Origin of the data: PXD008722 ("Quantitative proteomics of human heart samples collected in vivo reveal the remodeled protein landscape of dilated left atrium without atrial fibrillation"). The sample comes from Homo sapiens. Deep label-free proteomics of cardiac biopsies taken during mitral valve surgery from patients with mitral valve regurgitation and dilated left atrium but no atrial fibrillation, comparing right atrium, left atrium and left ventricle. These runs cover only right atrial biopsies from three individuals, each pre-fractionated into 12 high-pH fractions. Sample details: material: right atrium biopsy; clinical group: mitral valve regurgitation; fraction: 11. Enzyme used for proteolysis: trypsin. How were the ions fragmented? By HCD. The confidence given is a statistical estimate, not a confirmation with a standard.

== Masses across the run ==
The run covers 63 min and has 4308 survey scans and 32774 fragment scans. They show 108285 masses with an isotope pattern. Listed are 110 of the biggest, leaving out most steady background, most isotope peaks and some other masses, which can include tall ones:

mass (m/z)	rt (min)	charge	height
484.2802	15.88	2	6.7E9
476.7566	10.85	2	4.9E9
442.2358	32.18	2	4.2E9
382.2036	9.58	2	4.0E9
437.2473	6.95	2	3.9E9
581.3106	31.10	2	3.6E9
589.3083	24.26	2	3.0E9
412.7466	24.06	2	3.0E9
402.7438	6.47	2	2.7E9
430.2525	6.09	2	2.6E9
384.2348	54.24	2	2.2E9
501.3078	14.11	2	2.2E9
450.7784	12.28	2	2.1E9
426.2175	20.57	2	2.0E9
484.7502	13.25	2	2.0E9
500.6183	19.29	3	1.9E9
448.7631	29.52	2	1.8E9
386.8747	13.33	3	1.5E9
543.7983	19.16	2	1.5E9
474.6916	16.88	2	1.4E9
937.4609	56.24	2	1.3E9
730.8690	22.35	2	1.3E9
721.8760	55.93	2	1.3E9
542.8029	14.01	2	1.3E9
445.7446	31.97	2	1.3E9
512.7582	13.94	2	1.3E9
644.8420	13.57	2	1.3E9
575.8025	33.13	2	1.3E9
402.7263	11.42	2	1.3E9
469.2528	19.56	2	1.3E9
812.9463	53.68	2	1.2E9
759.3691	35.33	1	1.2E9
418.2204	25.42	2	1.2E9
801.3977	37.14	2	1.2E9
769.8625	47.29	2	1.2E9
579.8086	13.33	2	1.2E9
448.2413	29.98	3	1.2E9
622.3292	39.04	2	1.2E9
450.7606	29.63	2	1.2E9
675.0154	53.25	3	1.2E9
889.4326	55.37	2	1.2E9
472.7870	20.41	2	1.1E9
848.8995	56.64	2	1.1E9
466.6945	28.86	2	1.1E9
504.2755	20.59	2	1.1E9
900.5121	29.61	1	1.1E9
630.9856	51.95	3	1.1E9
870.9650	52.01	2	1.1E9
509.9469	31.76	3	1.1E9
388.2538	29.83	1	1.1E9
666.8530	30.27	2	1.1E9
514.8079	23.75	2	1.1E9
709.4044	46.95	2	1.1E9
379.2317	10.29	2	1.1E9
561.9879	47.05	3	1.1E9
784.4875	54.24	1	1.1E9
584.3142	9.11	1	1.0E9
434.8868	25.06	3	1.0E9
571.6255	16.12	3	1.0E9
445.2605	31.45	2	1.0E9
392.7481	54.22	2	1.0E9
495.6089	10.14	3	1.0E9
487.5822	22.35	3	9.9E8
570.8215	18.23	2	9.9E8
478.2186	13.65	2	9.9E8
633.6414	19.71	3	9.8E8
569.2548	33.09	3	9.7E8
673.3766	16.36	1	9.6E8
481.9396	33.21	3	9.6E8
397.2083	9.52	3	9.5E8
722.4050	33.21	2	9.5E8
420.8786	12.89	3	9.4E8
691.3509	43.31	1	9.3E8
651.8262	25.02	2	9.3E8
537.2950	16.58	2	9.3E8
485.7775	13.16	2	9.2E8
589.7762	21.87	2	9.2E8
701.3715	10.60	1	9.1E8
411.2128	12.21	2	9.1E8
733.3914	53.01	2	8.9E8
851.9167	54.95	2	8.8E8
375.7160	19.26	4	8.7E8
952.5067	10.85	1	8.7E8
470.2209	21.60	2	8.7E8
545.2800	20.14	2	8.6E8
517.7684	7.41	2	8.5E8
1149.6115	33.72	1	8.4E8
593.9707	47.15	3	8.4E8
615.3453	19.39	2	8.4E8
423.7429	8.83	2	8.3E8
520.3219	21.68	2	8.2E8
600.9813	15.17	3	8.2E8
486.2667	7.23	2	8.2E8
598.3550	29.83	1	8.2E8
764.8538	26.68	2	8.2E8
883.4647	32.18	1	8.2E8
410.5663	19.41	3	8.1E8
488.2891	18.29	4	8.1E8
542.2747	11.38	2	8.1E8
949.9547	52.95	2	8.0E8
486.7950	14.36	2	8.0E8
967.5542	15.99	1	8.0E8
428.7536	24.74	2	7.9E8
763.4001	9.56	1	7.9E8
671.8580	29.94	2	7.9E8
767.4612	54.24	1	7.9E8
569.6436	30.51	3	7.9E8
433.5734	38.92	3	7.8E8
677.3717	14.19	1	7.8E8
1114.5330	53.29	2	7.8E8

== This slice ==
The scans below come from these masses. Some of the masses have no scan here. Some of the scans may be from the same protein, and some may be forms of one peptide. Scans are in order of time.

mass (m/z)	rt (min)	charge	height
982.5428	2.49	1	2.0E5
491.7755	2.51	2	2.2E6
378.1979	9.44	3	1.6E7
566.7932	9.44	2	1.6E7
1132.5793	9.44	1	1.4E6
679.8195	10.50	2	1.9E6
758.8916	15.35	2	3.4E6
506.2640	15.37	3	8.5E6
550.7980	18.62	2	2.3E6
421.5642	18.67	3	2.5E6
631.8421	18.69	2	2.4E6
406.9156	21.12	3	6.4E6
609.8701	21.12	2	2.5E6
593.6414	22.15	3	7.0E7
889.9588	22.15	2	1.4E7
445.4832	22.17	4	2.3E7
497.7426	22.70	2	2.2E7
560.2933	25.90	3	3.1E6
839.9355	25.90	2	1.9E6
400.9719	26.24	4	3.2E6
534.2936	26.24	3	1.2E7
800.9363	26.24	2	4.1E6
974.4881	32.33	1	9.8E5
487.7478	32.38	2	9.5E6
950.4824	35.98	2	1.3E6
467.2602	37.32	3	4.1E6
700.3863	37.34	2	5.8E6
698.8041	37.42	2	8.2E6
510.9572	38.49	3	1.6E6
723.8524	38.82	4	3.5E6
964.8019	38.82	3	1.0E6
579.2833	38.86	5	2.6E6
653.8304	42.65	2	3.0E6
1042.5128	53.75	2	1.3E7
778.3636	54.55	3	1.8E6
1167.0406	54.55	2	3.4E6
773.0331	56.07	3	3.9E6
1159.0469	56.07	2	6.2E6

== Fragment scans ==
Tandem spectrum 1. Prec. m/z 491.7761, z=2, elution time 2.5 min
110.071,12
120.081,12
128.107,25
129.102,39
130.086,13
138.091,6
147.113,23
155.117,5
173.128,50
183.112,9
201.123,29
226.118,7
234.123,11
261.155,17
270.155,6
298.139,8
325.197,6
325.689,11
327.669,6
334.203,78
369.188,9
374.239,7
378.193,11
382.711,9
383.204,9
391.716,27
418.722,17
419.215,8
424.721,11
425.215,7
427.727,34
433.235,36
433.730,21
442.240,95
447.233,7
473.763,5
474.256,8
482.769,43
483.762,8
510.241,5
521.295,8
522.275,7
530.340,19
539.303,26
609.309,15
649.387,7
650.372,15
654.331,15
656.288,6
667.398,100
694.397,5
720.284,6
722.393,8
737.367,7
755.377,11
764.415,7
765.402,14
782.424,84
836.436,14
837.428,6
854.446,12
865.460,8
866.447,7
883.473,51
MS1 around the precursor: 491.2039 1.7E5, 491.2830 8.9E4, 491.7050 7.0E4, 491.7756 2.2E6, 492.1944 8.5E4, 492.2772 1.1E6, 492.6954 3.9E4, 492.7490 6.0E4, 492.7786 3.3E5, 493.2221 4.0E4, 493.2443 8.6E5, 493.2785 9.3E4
ID: VTDHRINK
Match confidence: 0.99
Matched peaks: H immonium (110.07) | y_1-H2O (129.10) | y_1-NH3 (130.09) | y_1 (147.11) | a_2 (173.13) | b_2-H2O (183.11) | b_2 (201.12) | y_2 (261.16) | b_3-H2O (298.14) | y_5-NH3++ (325.69) | y_5++ (334.20) | y_3 (374.24) | y_6-H2O++ (382.71) | y_6-NH3++ (383.20) | y_6++ (391.72) | b_7++ (418.72) | y_7-H2O++ (433.24) | y_7-NH3++ (433.73) | y_7++ (442.24) | precursor-H2O++ (482.77) | internal TDHR (510.24) | internal HRIN (521.30) | internal DHRI (522.28) | y_4 (530.34) | b_5 (609.31) | y_5-NH3 (650.37) | y_5 (667.40) | a_6 (694.40) | b_6 (722.39) | y_6-H2O (764.42) | y_6-NH3 (765.40) | y_6 (782.42) | b_7 (836.44) | y_7-H2O (865.46) | y_7-NH3 (866.45) | y_7 (883.47)

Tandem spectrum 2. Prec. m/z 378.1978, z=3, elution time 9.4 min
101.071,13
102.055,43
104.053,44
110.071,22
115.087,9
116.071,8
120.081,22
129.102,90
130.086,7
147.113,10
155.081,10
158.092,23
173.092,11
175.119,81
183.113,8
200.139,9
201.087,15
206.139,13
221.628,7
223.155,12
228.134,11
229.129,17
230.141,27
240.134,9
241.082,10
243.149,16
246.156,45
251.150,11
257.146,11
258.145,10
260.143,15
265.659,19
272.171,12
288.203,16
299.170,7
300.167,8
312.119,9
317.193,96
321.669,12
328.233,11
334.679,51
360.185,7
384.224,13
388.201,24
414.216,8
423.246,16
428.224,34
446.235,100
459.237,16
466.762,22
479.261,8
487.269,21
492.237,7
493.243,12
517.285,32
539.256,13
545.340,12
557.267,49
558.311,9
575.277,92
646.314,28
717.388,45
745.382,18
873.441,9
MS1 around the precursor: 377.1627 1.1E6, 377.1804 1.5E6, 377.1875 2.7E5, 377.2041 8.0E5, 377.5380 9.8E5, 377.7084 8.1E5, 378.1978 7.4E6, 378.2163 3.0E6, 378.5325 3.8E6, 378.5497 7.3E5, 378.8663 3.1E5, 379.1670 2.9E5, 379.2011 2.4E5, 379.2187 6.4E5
ID: MKQVAEEAAR
Match confidence: 0.99
Matched peaks: Q immonium (101.07) | E immonium (102.06) | M immonium (104.05) | y_1-NH3 (158.09) | internal AE-CO (173.09) | y_1 (175.12) | internal QV-CO (200.14) | internal AE (201.09) | internal QV (228.13) | y_2-NH3 (229.13) | y_2 (246.16) | b_2 (260.14) | internal QVA (299.17) | y_3-NH3 (300.17) | y_3 (317.19) | b_3 (388.20) | y_4-H2O (428.22) | y_4 (446.24) | b_4 (487.27) | y_5-H2O (557.27) | b_5 (558.31) | y_5 (575.28) | y_6 (646.31) | y_7 (745.38) | y_8 (873.44)

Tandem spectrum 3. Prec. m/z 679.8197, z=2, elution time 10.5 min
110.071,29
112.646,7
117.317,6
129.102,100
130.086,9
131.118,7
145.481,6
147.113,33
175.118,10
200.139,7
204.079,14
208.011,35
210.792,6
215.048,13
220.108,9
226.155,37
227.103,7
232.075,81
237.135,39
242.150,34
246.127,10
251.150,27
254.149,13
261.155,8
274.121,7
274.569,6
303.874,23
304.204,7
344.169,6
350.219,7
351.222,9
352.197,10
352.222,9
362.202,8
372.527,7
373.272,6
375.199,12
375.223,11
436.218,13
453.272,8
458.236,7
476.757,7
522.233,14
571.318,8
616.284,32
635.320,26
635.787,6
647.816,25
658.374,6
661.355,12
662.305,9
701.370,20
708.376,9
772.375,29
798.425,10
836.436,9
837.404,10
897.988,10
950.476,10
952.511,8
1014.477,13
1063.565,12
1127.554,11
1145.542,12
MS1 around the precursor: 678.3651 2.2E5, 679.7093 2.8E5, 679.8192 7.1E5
ID: AC[Carbamidomethyl]INQHLM[Oxidation]NNK
Match confidence: 0.99
Matched peaks: H immonium (110.07) | y_1-H2O (129.10) | y_1-NH3 (130.09) | y_1 (147.11) | a_2 (204.08) | b_2 (232.08) | y_2 (261.16) | y_3 (375.20) | y_4-CH4SO (458.24) | y_4 (522.23) | y_5-CH4SO (571.32) | y_5 (635.32) | y_10-NH3++ (635.79) | precursor-CH4SO++ (647.82) | y_6-CH4SO (708.38) | y_6 (772.38) | y_7-CH4SO (836.44) | b_7 (837.40) | y_8-CH4SO (950.48) | y_8 (1014.48) | y_9-CH4SO (1063.57) | y_9 (1127.55)

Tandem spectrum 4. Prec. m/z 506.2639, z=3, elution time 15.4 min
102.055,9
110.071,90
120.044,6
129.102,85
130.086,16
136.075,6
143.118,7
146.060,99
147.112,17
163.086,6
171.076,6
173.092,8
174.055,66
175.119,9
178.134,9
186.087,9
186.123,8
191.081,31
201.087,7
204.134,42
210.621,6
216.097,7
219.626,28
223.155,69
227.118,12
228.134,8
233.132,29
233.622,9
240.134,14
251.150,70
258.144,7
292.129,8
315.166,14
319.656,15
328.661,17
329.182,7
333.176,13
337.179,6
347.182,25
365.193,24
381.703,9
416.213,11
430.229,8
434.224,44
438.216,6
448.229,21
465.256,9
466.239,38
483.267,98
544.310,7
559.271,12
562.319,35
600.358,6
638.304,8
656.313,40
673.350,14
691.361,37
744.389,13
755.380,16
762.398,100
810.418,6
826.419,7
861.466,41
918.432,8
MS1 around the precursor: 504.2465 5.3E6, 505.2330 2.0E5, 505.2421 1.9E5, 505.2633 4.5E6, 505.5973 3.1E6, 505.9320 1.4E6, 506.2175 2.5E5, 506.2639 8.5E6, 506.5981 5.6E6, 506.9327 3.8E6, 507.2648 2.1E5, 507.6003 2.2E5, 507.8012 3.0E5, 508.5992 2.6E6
ID: HINTW[Trp->Kynurenin]VAEKTEGK
Match confidence: 0.90
Matched peaks: E immonium (102.06) | H immonium (110.07) | y_1-H2O (129.10) | y_1-NH3 (130.09) | y_1 (147.11) | internal AE-CO (173.09) | y_2-H2O (186.12) | internal AE (201.09) | y_2 (204.13) | internal NT (216.10) | a_2 (223.16) | internal IN (228.13) | b_4++ (233.62) | internal EK-H2O (240.13) | b_2 (251.15) | internal EK (258.14) | internal TW[Trp->Kynurenin] (292.13) | y_3-H2O (315.17) | b_5-H2O++ (319.66) | b_5++ (328.66) | internal INT (329.18) | y_3 (333.18) | y_6-H2O++ (337.18) | b_3-H2O (347.18) | b_3 (365.19) | y_7++ (381.70) | y_4-H2O (416.21) | internal AEKT (430.23) | y_4 (434.22) | b_4-H2O (448.23) | b_4 (466.24) | y_5-H2O (544.31) | y_5 (562.32) | b_5-H2O (638.30) | b_5 (656.31) | y_6-H2O (673.35) | y_6 (691.36) | y_7-H2O (744.39) | b_6 (755.38) | y_7 (762.40) | b_7 (826.42) | y_8 (861.47)

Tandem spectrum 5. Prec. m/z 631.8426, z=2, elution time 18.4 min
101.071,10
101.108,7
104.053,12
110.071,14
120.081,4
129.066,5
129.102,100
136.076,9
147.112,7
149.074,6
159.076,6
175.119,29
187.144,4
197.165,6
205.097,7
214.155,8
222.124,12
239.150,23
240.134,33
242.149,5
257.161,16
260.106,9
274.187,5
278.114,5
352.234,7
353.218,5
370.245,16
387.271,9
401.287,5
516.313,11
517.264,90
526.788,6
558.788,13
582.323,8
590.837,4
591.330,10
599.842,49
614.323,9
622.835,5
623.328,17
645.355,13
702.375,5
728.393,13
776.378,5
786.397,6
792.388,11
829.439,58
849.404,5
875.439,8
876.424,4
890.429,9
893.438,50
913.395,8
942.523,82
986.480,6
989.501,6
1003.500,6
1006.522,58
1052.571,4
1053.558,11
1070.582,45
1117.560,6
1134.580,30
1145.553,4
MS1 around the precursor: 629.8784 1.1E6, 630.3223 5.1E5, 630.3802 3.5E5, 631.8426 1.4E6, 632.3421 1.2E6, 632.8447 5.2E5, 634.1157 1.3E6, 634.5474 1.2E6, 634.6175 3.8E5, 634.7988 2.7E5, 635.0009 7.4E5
ID: KQITM[Oxidation]EELVR
Match confidence: 0.99
Matched peaks: Q immonium (101.07) | a_1 (101.11) | M immonium (104.05) | y_1 (175.12) | b_2-H2O (239.15) | b_2-NH3 (240.13) | b_2 (257.16) | y_2 (274.19) | b_3-H2O (352.23) | b_3-NH3 (353.22) | b_3 (370.25) | y_3 (387.27) | y_4 (516.31) | y_9-H2O++ (558.79) | precursor-CH4SO++ (599.84) | precursor-H2O++ (622.84) | precursor-NH3++ (623.33) | y_5 (645.36) | y_6-CH4SO (728.39) | y_6 (792.39) | y_7-CH4SO (829.44) | y_7 (893.44) | y_8-CH4SO (942.52) | b_8 (989.50) | y_8 (1006.52) | y_9-CH4SO (1070.58) | y_9-NH3 (1117.56) | y_9 (1134.58)

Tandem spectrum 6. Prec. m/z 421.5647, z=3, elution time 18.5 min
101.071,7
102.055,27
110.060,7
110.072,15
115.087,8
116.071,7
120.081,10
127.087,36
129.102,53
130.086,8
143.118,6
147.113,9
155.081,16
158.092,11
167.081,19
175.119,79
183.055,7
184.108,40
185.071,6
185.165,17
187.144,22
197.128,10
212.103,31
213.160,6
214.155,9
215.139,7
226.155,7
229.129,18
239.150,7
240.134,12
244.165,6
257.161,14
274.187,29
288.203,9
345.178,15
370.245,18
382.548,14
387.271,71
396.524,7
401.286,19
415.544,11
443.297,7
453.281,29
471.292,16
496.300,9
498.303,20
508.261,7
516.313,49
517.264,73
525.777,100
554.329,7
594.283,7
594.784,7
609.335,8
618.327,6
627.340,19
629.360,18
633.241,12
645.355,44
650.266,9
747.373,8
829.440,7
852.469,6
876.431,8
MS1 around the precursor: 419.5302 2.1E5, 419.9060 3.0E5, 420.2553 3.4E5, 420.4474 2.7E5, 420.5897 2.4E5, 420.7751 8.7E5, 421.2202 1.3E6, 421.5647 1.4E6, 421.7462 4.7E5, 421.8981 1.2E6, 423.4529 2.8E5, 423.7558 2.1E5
Same neutral mass as scan 5, in a different charge state and at about the same time. Recurring here: scan 5's b_2, b_3, y_1, y_2, y_3, y_4 and y_5.
ID: KQITM[Oxidation]EELVR
Match confidence: 0.99
Matched peaks: Q immonium (101.07) | E immonium (102.06) | b_2-H2O++ (120.08) | y_1-NH3 (158.09) | y_1 (175.12) | b_2-H2O (239.15) | b_2-NH3 (240.13) | b_2 (257.16) | y_2 (274.19) | b_3 (370.25) | y_3 (387.27) | a_4 (443.30) | b_4-H2O (453.28) | b_4 (471.29) | y_4-H2O (498.30) | y_4 (516.31) | b_5-CH4SO (554.33) | b_5 (618.33) | y_5-H2O (627.34) | y_5 (645.36) | b_6 (747.37) | y_7-CH4SO (829.44)

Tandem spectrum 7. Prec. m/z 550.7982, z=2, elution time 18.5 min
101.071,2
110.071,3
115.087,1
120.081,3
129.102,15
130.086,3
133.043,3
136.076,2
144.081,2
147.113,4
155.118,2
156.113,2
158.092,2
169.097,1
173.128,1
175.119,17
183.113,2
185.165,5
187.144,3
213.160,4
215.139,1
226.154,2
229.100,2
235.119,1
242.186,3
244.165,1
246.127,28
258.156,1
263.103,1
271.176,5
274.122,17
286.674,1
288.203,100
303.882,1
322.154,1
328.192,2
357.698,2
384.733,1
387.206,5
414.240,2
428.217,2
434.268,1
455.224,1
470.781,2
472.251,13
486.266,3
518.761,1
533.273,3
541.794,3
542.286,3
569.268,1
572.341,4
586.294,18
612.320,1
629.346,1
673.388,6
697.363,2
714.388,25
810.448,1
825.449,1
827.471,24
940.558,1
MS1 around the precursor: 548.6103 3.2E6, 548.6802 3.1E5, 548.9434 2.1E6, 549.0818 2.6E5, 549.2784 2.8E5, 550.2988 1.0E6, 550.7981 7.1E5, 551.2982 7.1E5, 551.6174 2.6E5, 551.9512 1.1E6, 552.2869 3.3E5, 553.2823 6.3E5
ID: C[Carbamidomethyl]LIKNPAER
Match confidence: 0.99
Matched peaks: a_1 (133.04) | y_1-NH3 (158.09) | internal PA (169.10) | y_1 (175.12) | internal IK (242.19) | a_2 (246.13) | b_4++ (258.16) | b_2 (274.12) | y_6++ (357.70) | b_3 (387.21) | y_7++ (414.24) | y_4-NH3 (455.22) | y_8++ (470.78) | y_4 (472.25) | precursor-H2O++ (541.79) | precursor-NH3++ (542.29) | y_5-NH3 (569.27) | y_5 (586.29) | b_5-NH3 (612.32) | b_5 (629.35) | y_6-NH3 (697.36) | y_6 (714.39) | y_7-NH3 (810.45) | y_7 (827.47) | y_8 (940.56)

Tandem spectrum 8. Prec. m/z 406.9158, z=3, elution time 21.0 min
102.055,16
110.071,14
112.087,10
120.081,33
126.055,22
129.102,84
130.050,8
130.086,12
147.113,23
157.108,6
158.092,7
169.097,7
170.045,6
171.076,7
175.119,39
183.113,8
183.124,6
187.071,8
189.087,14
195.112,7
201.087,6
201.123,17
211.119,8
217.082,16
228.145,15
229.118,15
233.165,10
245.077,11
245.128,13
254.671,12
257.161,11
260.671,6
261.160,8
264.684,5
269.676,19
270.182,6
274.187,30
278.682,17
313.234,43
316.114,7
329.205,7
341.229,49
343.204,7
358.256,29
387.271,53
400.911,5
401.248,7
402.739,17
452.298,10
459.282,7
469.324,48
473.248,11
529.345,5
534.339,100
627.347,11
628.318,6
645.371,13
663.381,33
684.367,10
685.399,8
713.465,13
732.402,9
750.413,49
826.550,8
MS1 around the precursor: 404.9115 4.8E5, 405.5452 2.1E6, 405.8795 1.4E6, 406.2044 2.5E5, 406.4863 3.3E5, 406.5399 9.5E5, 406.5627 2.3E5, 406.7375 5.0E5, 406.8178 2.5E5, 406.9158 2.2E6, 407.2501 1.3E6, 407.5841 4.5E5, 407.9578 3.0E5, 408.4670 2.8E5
ID: RALKSEFLVR
Match confidence: 0.99
Matched peaks: E immonium (102.06) | R-NH3 immonium (112.09) | F immonium (120.08) | y_1-H2O (157.11) | y_1-NH3 (158.09) | y_1 (175.12) | internal SE-CO (189.09) | b_2-NH3 (211.12) | internal SE (217.08) | b_2 (228.15) | internal FL-CO (233.17) | y_2-NH3 (257.16) | internal FL (261.16) | b_5-H2O++ (269.68) | y_2 (274.19) | b_5++ (278.68) | a_3 (313.23) | b_3 (341.23) | b_6++ (343.20) | y_3 (387.27) | precursor-H2O+++ (400.91) | precursor-H2O+++ isotope (401.25) | b_4-NH3 (452.30) | b_4 (469.32) | y_4 (534.34) | y_5-H2O (645.37) | y_5 (663.38) | b_6 (685.40) | y_6-H2O (732.40) | y_6 (750.41)

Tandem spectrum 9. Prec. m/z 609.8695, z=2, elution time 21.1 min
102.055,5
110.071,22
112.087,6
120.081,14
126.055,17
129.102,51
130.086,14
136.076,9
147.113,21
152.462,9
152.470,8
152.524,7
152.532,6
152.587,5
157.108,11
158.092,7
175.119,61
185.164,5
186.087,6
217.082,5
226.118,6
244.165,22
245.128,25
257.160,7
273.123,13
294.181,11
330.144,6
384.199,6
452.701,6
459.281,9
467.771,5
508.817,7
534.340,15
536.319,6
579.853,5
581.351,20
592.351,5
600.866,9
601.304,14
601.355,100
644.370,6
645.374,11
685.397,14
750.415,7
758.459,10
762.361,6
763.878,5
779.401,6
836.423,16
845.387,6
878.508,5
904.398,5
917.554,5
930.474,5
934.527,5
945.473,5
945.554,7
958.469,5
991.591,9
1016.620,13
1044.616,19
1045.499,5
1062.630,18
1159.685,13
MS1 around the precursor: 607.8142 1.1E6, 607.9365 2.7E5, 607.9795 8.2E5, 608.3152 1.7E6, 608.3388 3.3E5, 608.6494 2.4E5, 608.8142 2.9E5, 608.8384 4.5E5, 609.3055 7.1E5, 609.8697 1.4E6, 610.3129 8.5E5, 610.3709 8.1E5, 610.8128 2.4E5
The same neutral mass as scan 8, in a different charge state and at about the same time. Recurring here: that scan's b_6, y_1, y_4 and y_6.
ID: RALKSEFLVR
Match confidence: 0.99
Matched peaks: E immonium (102.06) | R-NH3 immonium (112.09) | F immonium (120.08) | y_1-H2O (157.11) | y_1-NH3 (158.09) | y_1 (175.12) | y_2-NH3 (257.16) | y_4 (534.34) | precursor-H2O++ (600.87) | precursor-NH3++ (601.36) | y_5-H2O (645.37) | b_6 (685.40) | y_6 (750.42) | y_7 (878.51) | a_8 (917.55) | b_8 (945.55) | y_8 (991.59) | a_9 (1016.62) | b_9 (1044.62) | y_9 (1062.63)

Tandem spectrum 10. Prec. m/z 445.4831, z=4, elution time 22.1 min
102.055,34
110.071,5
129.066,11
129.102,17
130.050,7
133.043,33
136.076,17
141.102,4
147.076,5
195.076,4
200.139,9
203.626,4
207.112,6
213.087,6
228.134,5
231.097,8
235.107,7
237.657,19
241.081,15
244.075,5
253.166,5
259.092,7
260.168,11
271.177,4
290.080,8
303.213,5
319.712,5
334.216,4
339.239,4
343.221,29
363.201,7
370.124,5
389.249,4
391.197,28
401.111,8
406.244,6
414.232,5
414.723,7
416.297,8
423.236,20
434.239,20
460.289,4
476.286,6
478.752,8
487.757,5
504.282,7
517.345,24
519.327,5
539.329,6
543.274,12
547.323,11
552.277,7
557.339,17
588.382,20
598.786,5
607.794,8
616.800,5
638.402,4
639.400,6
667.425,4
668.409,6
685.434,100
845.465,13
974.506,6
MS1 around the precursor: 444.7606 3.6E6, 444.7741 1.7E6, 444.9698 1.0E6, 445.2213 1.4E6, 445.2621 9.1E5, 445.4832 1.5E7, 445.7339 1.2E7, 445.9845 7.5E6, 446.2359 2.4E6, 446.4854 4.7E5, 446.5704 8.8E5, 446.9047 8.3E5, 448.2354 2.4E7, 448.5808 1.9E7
ID: AKAYLEEEC[Carbamidomethyl]PATLRK
Match confidence: 0.99
Matched peaks: E immonium (102.06) | y_1-H2O (129.10) | C(cam) immonium (133.04) | Y immonium (136.08) | b_2 (200.14) | internal AY-CO (207.11) | internal EE-CO (231.10) | internal AY (235.11) | internal EE-H2O (241.08) | b_3-H2O (253.17) | internal EE (259.09) | b_3 (271.18) | internal EC[Carbamidomethyl] (290.08) | y_2 (303.21) | y_6-H2O++ (334.22) | y_6++ (343.22) | internal KAY (363.20) | a_4 (406.24) | y_7-H2O++ (414.23) | y_7-NH3++ (414.72) | y_3 (416.30) | y_7++ (423.24) | b_4 (434.24) | internal KAYL (476.29) | y_8-H2O++ (478.75) | y_8++ (487.76) | y_4 (517.35) | a_5 (519.33) | internal PATLR (539.33) | y_9-H2O++ (543.27) | b_5 (547.32) | y_9++ (552.28) | y_5 (588.38) | y_10-H2O++ (607.79) | y_10++ (616.80) | y_6-H2O (667.43) | y_6-NH3 (668.41) | y_6 (685.43) | y_7 (845.47) | y_8 (974.51)

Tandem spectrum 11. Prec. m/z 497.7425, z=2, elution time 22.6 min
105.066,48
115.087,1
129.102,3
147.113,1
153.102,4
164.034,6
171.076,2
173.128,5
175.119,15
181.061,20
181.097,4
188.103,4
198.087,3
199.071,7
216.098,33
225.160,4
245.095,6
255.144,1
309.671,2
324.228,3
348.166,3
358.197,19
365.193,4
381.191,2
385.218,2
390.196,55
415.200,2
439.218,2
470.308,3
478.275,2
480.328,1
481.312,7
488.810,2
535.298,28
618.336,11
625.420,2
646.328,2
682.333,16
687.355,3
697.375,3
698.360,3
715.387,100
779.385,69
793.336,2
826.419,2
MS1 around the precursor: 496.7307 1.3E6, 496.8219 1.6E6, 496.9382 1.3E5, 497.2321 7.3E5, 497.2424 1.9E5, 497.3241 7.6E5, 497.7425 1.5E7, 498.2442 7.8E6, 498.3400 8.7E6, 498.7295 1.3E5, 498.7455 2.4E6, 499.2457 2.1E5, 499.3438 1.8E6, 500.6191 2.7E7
ID: SQPM[Oxidation]GLW[Trp->Kynurenin]R
Match confidence: 0.90
Matched peaks: y_1 (175.12) | a_2 (188.10) | b_2-H2O (198.09) | b_2-NH3 (199.07) | b_2 (216.10) | internal PM[Oxidation] (245.10) | y_2-NH3 (348.17) | y_6-CH4SO++ (358.20) | y_2 (365.19) | y_6++ (390.20) | internal PM[Oxidation]GL (415.20) | y_3 (478.28) | y_4 (535.30) | y_5-CH4SO (618.34) | y_5 (682.33) | y_6-CH4SO (715.39) | y_6 (779.39)

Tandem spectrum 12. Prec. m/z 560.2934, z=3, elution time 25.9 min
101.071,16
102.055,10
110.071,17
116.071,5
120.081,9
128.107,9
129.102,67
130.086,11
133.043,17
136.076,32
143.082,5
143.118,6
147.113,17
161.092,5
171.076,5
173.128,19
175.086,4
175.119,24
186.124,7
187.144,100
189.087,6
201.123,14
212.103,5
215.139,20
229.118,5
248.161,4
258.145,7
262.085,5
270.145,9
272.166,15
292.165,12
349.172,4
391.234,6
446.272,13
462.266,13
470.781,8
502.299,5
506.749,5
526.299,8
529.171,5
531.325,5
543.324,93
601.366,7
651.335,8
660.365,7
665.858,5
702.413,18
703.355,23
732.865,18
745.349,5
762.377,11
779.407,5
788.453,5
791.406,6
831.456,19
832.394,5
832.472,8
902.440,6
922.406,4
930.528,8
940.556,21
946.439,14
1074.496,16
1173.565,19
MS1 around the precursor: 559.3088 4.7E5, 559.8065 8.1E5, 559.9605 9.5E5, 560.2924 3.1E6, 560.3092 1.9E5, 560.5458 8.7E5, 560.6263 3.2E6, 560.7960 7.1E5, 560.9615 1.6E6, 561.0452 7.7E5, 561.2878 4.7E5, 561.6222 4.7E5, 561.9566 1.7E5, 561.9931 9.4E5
ID: TLYKVQNEC[Carbamidomethyl]PGITR
Match confidence: 0.99
Matched peaks: Q immonium (101.07) | E immonium (102.06) | C(cam) immonium (133.04) | Y immonium (136.08) | y_1 (175.12) | y_3-H2O++ (186.12) | a_2 (187.14) | b_2 (215.14) | y_5++ (272.17) | internal YK (292.17) | internal YKV (391.23) | y_4 (446.27) | y_5-NH3 (526.30) | y_5 (543.32) | y_11++ (651.34) | y_6 (703.36) | y_12++ (732.87) | y_7 (832.39) | y_8 (946.44) | y_9 (1074.50) | y_10 (1173.57)

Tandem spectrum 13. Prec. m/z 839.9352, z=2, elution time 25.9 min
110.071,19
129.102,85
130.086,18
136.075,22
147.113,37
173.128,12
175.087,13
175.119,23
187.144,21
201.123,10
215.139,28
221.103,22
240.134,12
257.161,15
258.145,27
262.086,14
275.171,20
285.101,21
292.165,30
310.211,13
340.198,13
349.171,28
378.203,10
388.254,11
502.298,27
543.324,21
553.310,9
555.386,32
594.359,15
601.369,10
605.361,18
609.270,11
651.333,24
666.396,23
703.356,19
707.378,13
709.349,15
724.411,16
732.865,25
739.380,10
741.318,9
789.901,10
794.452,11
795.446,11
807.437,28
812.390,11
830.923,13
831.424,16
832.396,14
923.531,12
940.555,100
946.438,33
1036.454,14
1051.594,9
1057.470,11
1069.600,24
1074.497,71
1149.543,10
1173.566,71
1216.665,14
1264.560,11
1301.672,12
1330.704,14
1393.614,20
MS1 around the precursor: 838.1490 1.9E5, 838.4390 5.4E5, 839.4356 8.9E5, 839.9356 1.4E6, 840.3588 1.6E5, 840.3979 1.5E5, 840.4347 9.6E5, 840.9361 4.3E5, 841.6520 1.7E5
Same neutral mass as scan 12, at another charge and at about the same time. Shared peaks include scan 12's y_5, y_6, y_7, y_8, y_9, y_10, y_11++ and y_12++.
ID: TLYKVQNEC[Carbamidomethyl]PGITR
Match confidence: 0.99
Matched peaks: Y immonium (136.08) | y_1 (175.12) | a_2 (187.14) | b_2 (215.14) | b_3 (378.20) | y_5 (543.32) | b_5 (605.36) | y_11++ (651.33) | y_6 (703.36) | y_12++ (732.87) | precursor-H2O++ (830.92) | precursor-NH3++ (831.42) | y_7 (832.40) | y_8 (946.44) | y_9-NH3 (1057.47) | y_9 (1074.50) | y_10 (1173.57) | y_11 (1301.67)
Further peaks fit a co-eluting peptide: VTM[Oxidation]NFEPNKVNIQK [z=2] - y_1 (147.11) | b_2 (201.12) | y_2 (275.17) | y_3 (388.25) | y_4 (502.30) | y_5 (601.37) | b_5 (609.27) | y_8 (940.56) | y_9 (1069.60) | y_10 (1216.67) | y_11 (1330.70)

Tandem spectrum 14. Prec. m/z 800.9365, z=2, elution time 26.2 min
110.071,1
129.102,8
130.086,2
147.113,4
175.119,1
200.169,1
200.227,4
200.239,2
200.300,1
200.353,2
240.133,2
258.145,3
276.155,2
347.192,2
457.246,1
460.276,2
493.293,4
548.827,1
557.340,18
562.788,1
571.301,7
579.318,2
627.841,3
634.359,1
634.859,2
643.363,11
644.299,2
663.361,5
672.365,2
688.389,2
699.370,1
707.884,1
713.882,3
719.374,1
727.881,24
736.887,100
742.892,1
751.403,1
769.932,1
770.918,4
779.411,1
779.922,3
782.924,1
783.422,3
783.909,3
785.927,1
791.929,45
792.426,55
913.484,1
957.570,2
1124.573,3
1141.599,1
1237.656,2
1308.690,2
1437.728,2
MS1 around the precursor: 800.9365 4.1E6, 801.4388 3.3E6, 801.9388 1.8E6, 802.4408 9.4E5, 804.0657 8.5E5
ID: VSEGDRLRVELAEK
Match confidence: 0.99
Matched peaks: y_1-H2O (129.10) | y_1-NH3 (130.09) | y_1 (147.11) | y_2-H2O (258.15) | y_2 (276.16) | y_3 (347.19) | b_8++ (457.25) | y_4 (460.28) | y_9-NH3++ (548.83) | y_9++ (557.34) | b_10-NH3++ (562.79) | b_10++ (571.30) | b_11++ (627.84) | y_11-H2O++ (634.36) | y_11-H2O++ isotope (634.86) | y_11++ (643.36) | b_6 (644.30) | b_12++ (663.36) | y_6 (688.39) | y_12-NH3++ (699.37) | y_12++ (707.88) | b_13-NH3++ (719.37) | b_13++ (727.88) | y_13-NH3++ (742.89) | y_13++ (751.40) | precursor-H2O++ (791.93) | precursor-NH3++ (792.43) | b_8 (913.48) | y_8 (957.57) | b_10-NH3 (1124.57) | b_10 (1141.60) | b_11-NH3 (1237.66) | b_12-NH3 (1308.69) | b_13-NH3 (1437.73)

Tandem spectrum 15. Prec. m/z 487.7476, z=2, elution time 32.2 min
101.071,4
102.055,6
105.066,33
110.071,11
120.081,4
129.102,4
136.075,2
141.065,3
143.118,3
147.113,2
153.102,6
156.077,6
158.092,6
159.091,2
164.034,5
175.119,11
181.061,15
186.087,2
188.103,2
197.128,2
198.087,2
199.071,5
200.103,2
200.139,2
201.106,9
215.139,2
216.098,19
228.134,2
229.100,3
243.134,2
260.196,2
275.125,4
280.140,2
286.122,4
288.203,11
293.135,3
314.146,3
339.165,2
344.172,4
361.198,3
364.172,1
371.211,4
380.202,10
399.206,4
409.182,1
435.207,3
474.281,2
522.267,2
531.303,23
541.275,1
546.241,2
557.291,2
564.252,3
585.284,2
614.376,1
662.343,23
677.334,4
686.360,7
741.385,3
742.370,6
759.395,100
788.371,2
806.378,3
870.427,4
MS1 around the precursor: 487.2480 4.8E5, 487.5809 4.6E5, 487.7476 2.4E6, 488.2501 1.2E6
Relative to scan 11, this peptide measures about 19.99 Da lighter. The peaks in common include that scan's b_2 and y_1. Moved by the same mass, divided by the ion's charge: that scan's y_5 to 662.34, y_6 to 759.40, y_6++ to 380.20.
ID: SQPMGLWR
Match confidence: 0.99
Matched peaks: Q immonium (101.07) | y_1-NH3 (158.09) | W immonium (159.09) | y_1 (175.12) | a_2 (188.10) | b_2-H2O (198.09) | b_2-NH3 (199.07) | internal PM-CO (201.11) | b_2 (216.10) | internal PM (229.10) | internal PMG (286.12) | y_2-NH3 (344.17) | y_2 (361.20) | y_6++ (380.20) | internal PMGL (399.21) | y_3 (474.28) | y_4 (531.30) | internal PMGLW (585.28) | y_5 (662.34) | y_6-NH3 (742.37) | y_6 (759.40) | y_7-NH3 (870.43)

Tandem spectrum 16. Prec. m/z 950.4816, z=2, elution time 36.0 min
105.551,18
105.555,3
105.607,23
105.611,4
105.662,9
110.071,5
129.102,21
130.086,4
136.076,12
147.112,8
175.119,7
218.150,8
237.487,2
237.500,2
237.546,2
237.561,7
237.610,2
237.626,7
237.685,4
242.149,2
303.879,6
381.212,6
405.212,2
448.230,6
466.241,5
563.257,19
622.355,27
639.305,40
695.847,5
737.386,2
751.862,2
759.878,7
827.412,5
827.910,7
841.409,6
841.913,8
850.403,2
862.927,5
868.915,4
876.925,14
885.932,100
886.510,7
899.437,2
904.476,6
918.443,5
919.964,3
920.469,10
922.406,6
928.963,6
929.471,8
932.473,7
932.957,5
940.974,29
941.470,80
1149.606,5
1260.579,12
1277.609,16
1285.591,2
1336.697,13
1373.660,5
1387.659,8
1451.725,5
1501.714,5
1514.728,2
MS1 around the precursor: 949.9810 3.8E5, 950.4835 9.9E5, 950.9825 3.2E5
ID: GAYRDC[Carbamidomethyl]LGRLDLQYAK isolated at M+1
Match confidence: 0.99
Matched peaks: y_1-H2O (129.10) | y_1-NH3 (130.09) | Y immonium (136.08) | y_1 (147.11) | y_2 (218.15) | internal LQ (242.15) | y_3 (381.21) | internal LQY (405.21) | b_4 (448.23) | b_5 (563.26) | y_5 (622.36) | b_11++ (639.31) | b_12++ (695.85) | y_6 (737.39) | b_13++ (759.88) | b_14++ (841.41) | b_14++ isotope (841.91) | b_15++ (876.93) | precursor-H2O++ (940.97) | precursor-NH3++ (941.47) | b_11-NH3 (1260.58) | b_11 (1277.61) | y_11 (1336.70) | b_12-NH3 (1373.66) | y_12 (1451.73) | b_13-NH3 (1501.71)

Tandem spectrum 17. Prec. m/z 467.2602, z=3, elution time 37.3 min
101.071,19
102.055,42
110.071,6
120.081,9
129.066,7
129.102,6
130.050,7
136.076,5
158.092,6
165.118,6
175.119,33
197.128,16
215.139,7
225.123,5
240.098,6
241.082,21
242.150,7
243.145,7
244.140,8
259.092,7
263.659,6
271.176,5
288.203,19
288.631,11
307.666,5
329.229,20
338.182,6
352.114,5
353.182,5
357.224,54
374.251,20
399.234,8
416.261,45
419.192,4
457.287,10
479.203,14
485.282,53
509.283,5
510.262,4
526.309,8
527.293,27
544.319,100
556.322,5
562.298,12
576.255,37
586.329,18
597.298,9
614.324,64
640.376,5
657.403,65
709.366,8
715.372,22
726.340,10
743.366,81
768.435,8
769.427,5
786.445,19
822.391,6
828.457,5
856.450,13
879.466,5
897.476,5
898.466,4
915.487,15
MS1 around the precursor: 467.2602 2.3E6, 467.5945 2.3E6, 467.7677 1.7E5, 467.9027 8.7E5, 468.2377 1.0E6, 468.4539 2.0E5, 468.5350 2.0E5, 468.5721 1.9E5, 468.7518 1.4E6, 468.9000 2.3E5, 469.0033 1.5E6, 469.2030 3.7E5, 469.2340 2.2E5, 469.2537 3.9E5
ID: RSIQEELQQLR
Match confidence: 0.99
Matched peaks: Q immonium (101.07) | E immonium (102.06) | y_1-NH3 (158.09) | y_1 (175.12) | internal EE-H2O (241.08) | internal IQ (242.15) | b_4++ (243.15) | b_2 (244.14) | internal EE (259.09) | y_2-NH3 (271.18) | y_2 (288.20) | b_5++ (307.67) | a_3 (329.23) | b_3 (357.22) | y_3-NH3 (399.23) | y_3 (416.26) | a_4 (457.29) | b_4 (485.28) | y_4-H2O (526.31) | y_4-NH3 (527.29) | y_4 (544.32) | a_5 (586.33) | b_5-NH3 (597.30) | b_5 (614.32) | y_5-NH3 (640.38) | y_5 (657.40) | a_6 (715.37) | b_6-NH3 (726.34) | b_6 (743.37) | y_6-H2O (768.44) | y_6-NH3 (769.43) | y_6 (786.45) | a_7 (828.46) | b_7 (856.45) | y_7-H2O (897.48) | y_7-NH3 (898.47) | y_7 (915.49)

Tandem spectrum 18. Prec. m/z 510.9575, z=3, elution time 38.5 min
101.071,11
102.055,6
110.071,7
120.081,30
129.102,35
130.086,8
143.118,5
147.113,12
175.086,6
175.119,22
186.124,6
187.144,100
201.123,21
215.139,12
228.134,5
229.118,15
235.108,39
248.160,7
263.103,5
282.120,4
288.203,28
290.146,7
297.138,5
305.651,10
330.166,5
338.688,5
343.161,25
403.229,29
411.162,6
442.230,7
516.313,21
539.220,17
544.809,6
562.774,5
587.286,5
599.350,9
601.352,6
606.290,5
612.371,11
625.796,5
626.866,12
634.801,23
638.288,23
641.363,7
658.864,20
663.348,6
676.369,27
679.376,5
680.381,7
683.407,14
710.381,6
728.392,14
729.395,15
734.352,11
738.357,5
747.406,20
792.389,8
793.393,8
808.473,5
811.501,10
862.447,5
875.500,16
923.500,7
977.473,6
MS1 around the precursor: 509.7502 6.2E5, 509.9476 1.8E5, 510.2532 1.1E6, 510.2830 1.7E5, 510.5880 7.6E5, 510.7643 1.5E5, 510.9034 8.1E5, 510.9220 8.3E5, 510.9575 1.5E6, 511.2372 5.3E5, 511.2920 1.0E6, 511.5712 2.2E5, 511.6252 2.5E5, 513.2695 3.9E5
ID: TLDINVKAPALM[Oxidation]TK
Match confidence: 0.99
Matched peaks: y_1-H2O (129.10) | y_1-NH3 (130.09) | y_1 (147.11) | a_2 (187.14) | b_2 (215.14) | y_2 (248.16) | b_3 (330.17) | y_6++ (338.69) | internal DIN (343.16) | internal DINV (442.23) | y_10++ (544.81) | y_11++ (601.35) | y_6-CH4SO (612.37) | y_12-CH4SO++ (626.87) | y_12++ (658.86) | y_6 (676.37) | y_7-CH4SO (683.41) | y_7-H2O (729.40) | y_7 (747.41) | y_8-CH4SO (811.50) | y_8 (875.50)
Further peaks fit a co-eluting peptide: SGHEQVVEM[Oxidation]LLDR [z=3] - y_1 (175.12) | b_3 (282.12) | y_2 (290.15) | y_3 (403.23) | b_4 (411.16) | y_4 (516.31) | b_5 (539.22) | b_6 (638.29) | y_5 (663.35) | y_6 (792.39)

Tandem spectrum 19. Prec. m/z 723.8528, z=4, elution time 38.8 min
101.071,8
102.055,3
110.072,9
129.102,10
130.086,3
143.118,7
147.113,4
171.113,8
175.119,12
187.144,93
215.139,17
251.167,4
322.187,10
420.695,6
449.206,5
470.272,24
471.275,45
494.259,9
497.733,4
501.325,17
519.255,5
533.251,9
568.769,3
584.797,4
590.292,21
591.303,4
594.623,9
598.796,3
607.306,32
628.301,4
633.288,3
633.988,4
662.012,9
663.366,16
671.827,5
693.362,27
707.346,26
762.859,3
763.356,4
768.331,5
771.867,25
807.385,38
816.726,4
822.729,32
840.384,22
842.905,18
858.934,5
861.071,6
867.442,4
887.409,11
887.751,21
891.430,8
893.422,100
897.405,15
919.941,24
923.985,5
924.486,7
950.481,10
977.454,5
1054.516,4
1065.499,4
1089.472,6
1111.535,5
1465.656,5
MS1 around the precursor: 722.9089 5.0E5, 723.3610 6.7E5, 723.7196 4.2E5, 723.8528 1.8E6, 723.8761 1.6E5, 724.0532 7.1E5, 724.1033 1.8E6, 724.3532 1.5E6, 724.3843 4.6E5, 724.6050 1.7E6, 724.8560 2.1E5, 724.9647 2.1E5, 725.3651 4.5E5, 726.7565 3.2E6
ID: TLPN[Deamidated]GRDALDGPAAEAEPEHSFDGLRR
Match confidence: 0.90
Matched peaks: E immonium (102.06) | H immonium (110.07) | internal GL-CO (143.12) | internal GL (171.11) | y_1 (175.12) | a_2 (187.14) | b_2 (215.14) | y_4++ (251.17) | y_8++ (494.26) | y_4 (501.33) | y_16+++ (594.62) | y_10-NH3++ (598.80) | y_10++ (607.31) | y_11++ (671.83) | y_12++ (707.35) | y_13-H2O++ (762.86) | y_13-NH3++ (763.36) | y_13++ (771.87) | y_14++ (807.39) | y_23+++ (822.73) | y_15++ (842.91) | y_24+++ (861.07) | y_16++ (891.43) | y_25+++ (893.42) | y_17++ (919.94) | y_18++ (977.45) | b_10 (1054.52) | b_21++ (1065.50) | b_11 (1111.54)

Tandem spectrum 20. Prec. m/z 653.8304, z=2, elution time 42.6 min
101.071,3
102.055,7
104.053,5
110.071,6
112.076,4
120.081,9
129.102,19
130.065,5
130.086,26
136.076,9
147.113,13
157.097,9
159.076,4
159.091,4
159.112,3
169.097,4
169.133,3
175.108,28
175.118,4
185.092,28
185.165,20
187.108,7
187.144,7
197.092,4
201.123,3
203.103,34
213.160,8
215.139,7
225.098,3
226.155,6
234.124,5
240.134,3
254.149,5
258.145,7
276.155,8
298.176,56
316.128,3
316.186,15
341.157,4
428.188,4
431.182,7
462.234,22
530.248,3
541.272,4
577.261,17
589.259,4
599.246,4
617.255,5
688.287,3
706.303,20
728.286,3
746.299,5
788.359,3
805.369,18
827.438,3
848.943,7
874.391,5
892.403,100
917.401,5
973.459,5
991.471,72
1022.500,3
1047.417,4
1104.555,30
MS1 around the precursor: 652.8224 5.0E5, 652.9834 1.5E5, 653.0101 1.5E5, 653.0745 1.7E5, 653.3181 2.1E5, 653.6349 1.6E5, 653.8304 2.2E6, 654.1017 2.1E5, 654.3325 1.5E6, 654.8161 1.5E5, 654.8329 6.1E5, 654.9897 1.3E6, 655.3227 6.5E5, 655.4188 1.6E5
ID: TTIVSVEDWEK
Match confidence: 0.99
Matched peaks: E immonium (102.06) | y_1-H2O (129.10) | y_1-NH3 (130.09) | y_1 (147.11) | W immonium (159.09) | internal VS-CO (159.11) | internal VS-H2O (169.10) | a_2 (175.11) | b_2-H2O (185.09) | internal IV-CO (185.17) | internal VS (187.11) | internal TI-CO (187.14) | b_2 (203.10) | internal IV (213.16) | internal TI (215.14) | y_2-H2O (258.15) | y_2 (276.16) | b_3-H2O (298.18) | internal WE (316.13) | b_3 (316.19) | y_3 (462.23) | y_4 (577.26) | y_5-H2O (688.29) | y_5 (706.30) | y_6 (805.37) | y_7-H2O (874.39) | y_7 (892.40) | y_8-H2O (973.46) | y_8 (991.47) | y_9 (1104.56)

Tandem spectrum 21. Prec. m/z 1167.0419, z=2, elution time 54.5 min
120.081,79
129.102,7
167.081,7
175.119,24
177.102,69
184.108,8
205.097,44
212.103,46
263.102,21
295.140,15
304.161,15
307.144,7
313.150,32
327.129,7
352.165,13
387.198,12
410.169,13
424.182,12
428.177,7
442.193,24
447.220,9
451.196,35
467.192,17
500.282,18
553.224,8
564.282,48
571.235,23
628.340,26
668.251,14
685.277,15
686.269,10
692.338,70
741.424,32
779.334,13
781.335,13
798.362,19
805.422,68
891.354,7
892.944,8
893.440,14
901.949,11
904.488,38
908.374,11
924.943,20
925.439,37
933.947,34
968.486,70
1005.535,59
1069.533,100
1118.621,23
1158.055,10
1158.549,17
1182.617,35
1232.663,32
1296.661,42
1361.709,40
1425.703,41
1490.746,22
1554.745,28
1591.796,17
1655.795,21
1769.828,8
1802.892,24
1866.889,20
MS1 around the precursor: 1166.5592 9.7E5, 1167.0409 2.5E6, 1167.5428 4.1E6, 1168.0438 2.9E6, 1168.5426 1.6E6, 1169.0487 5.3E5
ID: GFFDPNTEENLTYLQLM[Oxidation]ER
Match confidence: 0.99
Matched peaks: F immonium (120.08) | y_1 (175.12) | a_2 (177.10) | internal PN-CO (184.11) | b_2 (205.10) | internal PN (212.10) | internal FD (263.10) | internal PNT-H2O (295.14) | y_2 (304.16) | internal PNT (313.15) | internal DPN (327.13) | b_3 (352.17) | y_3-CH4SO (387.20) | internal FFD (410.17) | internal DPNT (428.18) | internal PNTE (442.19) | y_3 (451.20) | b_4 (467.19) | y_4-CH4SO (500.28) | y_4 (564.28) | internal PNTEE (571.24) | y_5-CH4SO (628.34) | internal PNTEEN (685.28) | y_5 (692.34) | y_6-CH4SO (741.42) | b_7 (779.33) | y_6 (805.42) | b_8-NH3 (891.35) | y_15-CH4SO++ (901.95) | y_7-CH4SO (904.49) | b_8 (908.37) | y_15-H2O++ (924.94) | y_15-NH3++ (925.44) | y_15++ (933.95) | y_7 (968.49) | y_8-CH4SO (1005.54) | y_8 (1069.53) | y_9-CH4SO (1118.62) | y_9 (1182.62) | y_10-CH4SO (1232.66) | y_10 (1296.66) | y_11-CH4SO (1361.71) | y_11 (1425.70) | y_12-CH4SO (1490.75) | y_12 (1554.75) | y_13-CH4SO (1591.80) | y_13 (1655.80) | y_15-CH4SO (1802.89) | y_15 (1866.89)

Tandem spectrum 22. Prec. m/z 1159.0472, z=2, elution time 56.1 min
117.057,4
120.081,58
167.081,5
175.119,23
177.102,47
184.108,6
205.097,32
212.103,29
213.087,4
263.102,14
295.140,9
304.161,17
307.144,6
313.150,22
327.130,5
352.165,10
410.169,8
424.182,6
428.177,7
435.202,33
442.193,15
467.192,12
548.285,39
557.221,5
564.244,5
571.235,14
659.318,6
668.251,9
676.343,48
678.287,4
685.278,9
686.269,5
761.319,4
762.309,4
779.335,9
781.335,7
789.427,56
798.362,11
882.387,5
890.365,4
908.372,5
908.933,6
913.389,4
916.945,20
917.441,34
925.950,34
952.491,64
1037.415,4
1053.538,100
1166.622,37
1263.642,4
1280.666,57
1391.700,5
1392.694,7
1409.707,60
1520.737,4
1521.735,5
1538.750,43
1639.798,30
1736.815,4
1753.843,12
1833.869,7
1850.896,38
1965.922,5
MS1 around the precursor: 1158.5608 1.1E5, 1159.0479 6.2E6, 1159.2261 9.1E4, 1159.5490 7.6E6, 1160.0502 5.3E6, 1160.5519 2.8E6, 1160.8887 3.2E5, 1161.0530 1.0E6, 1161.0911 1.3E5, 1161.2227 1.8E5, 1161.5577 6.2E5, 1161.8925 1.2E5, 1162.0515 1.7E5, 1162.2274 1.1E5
Against scan 21, this peptide measures about 15.99 Da lighter. Shared peaks include scan 21's b_2, b_3, b_4, b_7, b_8, y_1 and y_2. Moved by the same mass: that scan's y_3 to 435.20, y_4 to 548.29, y_5 to 676.34, y_6 to 789.43, y_7 to 952.49.
ID: GFFDPNTEENLTYLQLMER
Match confidence: 0.99
Matched peaks: F immonium (120.08) | y_1 (175.12) | a_2 (177.10) | internal PN-CO (184.11) | b_2 (205.10) | internal PN (212.10) | internal DP (213.09) | internal FD (263.10) | internal PNT-H2O (295.14) | y_2 (304.16) | internal PNT (313.15) | internal DPN (327.13) | b_3 (352.17) | internal FFD (410.17) | internal DPNT (428.18) | y_3 (435.20) | internal PNTE (442.19) | b_4 (467.19) | y_4 (548.29) | b_5 (564.24) | internal PNTEE (571.24) | y_5-NH3 (659.32) | y_5 (676.34) | b_6 (678.29) | internal PNTEEN (685.28) | b_7-H2O (761.32) | b_7-NH3 (762.31) | b_7 (779.34) | y_6 (789.43) | b_8-H2O (890.37) | b_8 (908.37) | y_15-H2O++ (916.95) | y_15-NH3++ (917.44) | y_15++ (925.95) | y_7 (952.49) | b_9 (1037.42) | y_8 (1053.54) | y_9 (1166.62) | y_10-NH3 (1263.64) | y_10 (1280.67) | y_11-H2O (1391.70) | y_11-H2O isotope (1392.69) | y_11 (1409.71) | y_12-H2O (1520.74) | y_12-NH3 (1521.74) | y_12 (1538.75) | y_13 (1639.80) | y_14-NH3 (1736.82) | y_14 (1753.84) | y_15-NH3 (1833.87) | y_15 (1850.90) | y_16 (1965.92)

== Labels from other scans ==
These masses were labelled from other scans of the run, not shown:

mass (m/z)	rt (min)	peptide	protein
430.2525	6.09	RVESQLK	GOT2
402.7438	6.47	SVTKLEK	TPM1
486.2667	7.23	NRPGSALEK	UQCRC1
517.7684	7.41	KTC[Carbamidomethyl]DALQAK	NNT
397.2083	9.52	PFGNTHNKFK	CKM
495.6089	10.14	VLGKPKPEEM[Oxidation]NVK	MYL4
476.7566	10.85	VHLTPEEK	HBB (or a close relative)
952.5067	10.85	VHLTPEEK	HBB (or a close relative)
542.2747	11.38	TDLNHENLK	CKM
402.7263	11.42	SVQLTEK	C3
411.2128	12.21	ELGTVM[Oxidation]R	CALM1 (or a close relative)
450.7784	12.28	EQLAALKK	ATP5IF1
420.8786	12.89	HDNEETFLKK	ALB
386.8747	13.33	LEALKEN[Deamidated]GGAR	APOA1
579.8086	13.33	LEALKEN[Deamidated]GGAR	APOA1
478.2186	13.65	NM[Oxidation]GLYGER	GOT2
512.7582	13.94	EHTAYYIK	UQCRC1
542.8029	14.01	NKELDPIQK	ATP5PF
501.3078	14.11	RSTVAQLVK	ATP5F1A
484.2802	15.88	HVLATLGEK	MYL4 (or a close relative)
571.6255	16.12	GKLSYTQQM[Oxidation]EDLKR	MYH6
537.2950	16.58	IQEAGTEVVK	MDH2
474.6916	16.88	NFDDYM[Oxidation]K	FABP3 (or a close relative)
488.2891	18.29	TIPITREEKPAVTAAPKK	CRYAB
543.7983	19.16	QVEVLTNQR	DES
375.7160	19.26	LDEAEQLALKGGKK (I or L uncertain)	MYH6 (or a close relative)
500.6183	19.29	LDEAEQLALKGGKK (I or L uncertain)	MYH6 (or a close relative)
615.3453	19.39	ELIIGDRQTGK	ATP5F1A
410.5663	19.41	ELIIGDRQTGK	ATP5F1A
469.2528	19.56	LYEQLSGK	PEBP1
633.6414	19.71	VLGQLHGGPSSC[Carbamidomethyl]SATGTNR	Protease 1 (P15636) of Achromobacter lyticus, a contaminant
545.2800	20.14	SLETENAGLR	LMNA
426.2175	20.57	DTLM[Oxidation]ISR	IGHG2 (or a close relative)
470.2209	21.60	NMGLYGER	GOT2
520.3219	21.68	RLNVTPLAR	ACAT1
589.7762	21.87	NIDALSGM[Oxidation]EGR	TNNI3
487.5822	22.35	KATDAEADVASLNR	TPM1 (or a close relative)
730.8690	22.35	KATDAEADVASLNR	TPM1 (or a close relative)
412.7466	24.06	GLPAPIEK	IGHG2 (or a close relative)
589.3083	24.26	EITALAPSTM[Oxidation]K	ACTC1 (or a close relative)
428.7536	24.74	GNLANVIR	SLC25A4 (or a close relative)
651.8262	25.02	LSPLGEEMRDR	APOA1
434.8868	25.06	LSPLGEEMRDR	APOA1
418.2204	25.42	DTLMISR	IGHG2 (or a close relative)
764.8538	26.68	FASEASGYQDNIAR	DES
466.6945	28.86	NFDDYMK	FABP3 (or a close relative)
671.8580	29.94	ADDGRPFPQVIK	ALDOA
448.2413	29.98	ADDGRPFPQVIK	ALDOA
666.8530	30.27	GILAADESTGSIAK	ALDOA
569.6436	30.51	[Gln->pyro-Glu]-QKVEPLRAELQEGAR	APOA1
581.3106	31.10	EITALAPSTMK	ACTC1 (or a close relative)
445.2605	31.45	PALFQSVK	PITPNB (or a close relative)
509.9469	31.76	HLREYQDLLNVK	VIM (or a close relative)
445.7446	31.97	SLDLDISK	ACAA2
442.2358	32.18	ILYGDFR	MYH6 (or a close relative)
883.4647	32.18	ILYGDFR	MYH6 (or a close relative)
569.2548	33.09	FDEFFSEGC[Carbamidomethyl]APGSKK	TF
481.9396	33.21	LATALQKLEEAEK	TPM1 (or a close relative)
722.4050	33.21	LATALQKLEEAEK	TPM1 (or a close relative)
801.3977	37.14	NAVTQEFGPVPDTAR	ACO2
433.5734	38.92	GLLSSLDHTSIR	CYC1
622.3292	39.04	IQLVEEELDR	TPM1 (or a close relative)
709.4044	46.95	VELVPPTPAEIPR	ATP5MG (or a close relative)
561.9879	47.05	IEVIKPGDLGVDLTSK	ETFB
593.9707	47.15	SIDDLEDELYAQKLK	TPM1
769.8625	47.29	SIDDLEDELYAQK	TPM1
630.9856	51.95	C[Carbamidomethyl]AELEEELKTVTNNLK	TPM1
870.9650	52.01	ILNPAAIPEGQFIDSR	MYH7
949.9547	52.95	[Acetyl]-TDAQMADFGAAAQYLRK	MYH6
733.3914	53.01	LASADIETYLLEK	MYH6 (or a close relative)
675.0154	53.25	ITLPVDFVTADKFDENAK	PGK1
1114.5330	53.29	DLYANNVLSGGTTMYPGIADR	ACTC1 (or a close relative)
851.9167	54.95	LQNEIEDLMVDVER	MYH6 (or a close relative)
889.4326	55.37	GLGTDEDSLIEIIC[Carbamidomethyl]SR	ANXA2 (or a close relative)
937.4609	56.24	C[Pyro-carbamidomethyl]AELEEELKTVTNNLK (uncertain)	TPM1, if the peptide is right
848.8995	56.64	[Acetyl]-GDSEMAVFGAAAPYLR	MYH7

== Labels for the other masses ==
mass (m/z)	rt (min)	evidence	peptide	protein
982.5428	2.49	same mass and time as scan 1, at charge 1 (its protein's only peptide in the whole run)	VTDHRINK	MTRF1L (rests on one peptide)
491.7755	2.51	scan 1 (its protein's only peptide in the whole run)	VTDHRINK	MTRF1L (rests on one peptide)
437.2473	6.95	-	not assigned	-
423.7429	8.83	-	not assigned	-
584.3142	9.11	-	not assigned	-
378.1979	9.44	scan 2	MKQVAEEAAR	PLEC
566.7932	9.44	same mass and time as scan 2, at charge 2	MKQVAEEAAR	PLEC
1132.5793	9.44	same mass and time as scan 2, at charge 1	MKQVAEEAAR	PLEC
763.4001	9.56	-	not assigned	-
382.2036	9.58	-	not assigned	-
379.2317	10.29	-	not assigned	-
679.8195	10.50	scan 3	AC[Carbamidomethyl]INQHLM[Oxidation]NNK	RNF123
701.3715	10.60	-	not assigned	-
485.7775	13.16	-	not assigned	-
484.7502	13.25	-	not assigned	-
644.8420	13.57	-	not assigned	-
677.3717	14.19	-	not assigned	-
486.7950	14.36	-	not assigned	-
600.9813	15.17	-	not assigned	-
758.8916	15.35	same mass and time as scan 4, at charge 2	HINTW[Trp->Kynurenin]VAEKTEGK	SERPINB6
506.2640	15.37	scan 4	HINTW[Trp->Kynurenin]VAEKTEGK	SERPINB6
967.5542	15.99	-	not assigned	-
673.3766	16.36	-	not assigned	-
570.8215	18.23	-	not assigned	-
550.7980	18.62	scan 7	C[Carbamidomethyl]LIKNPAER	MAP2K2 (or a close relative)
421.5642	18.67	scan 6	KQITM[Oxidation]EELVR	PLEC
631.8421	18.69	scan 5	KQITM[Oxidation]EELVR	PLEC
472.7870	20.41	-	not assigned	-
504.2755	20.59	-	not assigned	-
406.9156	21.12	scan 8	RALKSEFLVR	PURA (or a close relative)
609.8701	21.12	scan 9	RALKSEFLVR	PURA (or a close relative)
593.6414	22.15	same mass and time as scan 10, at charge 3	AKAYLEEEC[Carbamidomethyl]PATLRK	AZGP1
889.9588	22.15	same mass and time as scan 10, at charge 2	AKAYLEEEC[Carbamidomethyl]PATLRK	AZGP1
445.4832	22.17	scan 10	AKAYLEEEC[Carbamidomethyl]PATLRK	AZGP1
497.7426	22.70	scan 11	SQPM[Oxidation]GLW[Trp->Kynurenin]R	AZGP1
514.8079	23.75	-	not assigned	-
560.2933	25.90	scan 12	TLYKVQNEC[Carbamidomethyl]PGITR	CPN1
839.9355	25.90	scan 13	TLYKVQNEC[Carbamidomethyl]PGITR	CPN1
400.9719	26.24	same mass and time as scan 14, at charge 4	VSEGDRLRVELAEK	MYH10
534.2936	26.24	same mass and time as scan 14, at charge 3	VSEGDRLRVELAEK	MYH10
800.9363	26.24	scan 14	VSEGDRLRVELAEK	MYH10
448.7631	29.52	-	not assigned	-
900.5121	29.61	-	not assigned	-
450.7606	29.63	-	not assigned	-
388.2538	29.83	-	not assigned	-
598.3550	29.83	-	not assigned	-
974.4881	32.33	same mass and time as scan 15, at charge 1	SQPMGLWR	AZGP1
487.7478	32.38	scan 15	SQPMGLWR	AZGP1
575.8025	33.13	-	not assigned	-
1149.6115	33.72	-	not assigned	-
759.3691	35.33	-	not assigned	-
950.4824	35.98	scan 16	GAYRDC[Carbamidomethyl]LGRLDLQYAK isolated at M+1	PLEC
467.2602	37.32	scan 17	RSIQEELQQLR	PLEC
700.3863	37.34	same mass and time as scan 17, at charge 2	RSIQEELQQLR	PLEC
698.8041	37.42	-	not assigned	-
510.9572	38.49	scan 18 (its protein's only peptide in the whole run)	TLDINVKAPALM[Oxidation]TK	DHRS4 (or a close relative) (rests on one peptide)
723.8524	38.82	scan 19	TLPN[Deamidated]GRDALDGPAAEAEPEHSFDGLRR	PLEC
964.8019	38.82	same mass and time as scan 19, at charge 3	TLPN[Deamidated]GRDALDGPAAEAEPEHSFDGLRR	PLEC
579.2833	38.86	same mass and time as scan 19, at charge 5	TLPN[Deamidated]GRDALDGPAAEAEPEHSFDGLRR	PLEC
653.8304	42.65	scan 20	TTIVSVEDWEK	RNF123
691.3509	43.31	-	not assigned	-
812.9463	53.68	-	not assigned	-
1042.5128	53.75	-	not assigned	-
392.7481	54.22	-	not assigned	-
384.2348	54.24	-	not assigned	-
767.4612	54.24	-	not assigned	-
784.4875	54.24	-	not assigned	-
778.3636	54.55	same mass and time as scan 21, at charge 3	GFFDPNTEENLTYLQLM[Oxidation]ER	PLEC
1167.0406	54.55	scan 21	GFFDPNTEENLTYLQLM[Oxidation]ER	PLEC
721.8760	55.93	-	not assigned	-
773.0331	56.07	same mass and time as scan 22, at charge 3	GFFDPNTEENLTYLQLMER	PLEC
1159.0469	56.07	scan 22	GFFDPNTEENLTYLQLMER	PLEC

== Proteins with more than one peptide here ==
- Scans 2, 5, 6, 16, 17, 19, 21 and 22: 6 peptides of Plectin (PLEC, Q15149). These scans cover residues 725-740, 1553-1563, 2410-2419, 2762-2788, 4027-4036 and 4226-4244 of its 4684 residues.
- Scans 3 and 20: 2 peptides of E3 ubiquitin-protein ligase RNF123 (RNF123, Q5XPI4). These scans cover residues 1276-1286 and 1293-1303 of its 1314 residues.
- Scans 10, 11 and 15: 2 peptides of Zinc-alpha-2-glycoprotein (AZGP1, P25311). These scans cover residues 68-75 and 178-192 of its 298 residues.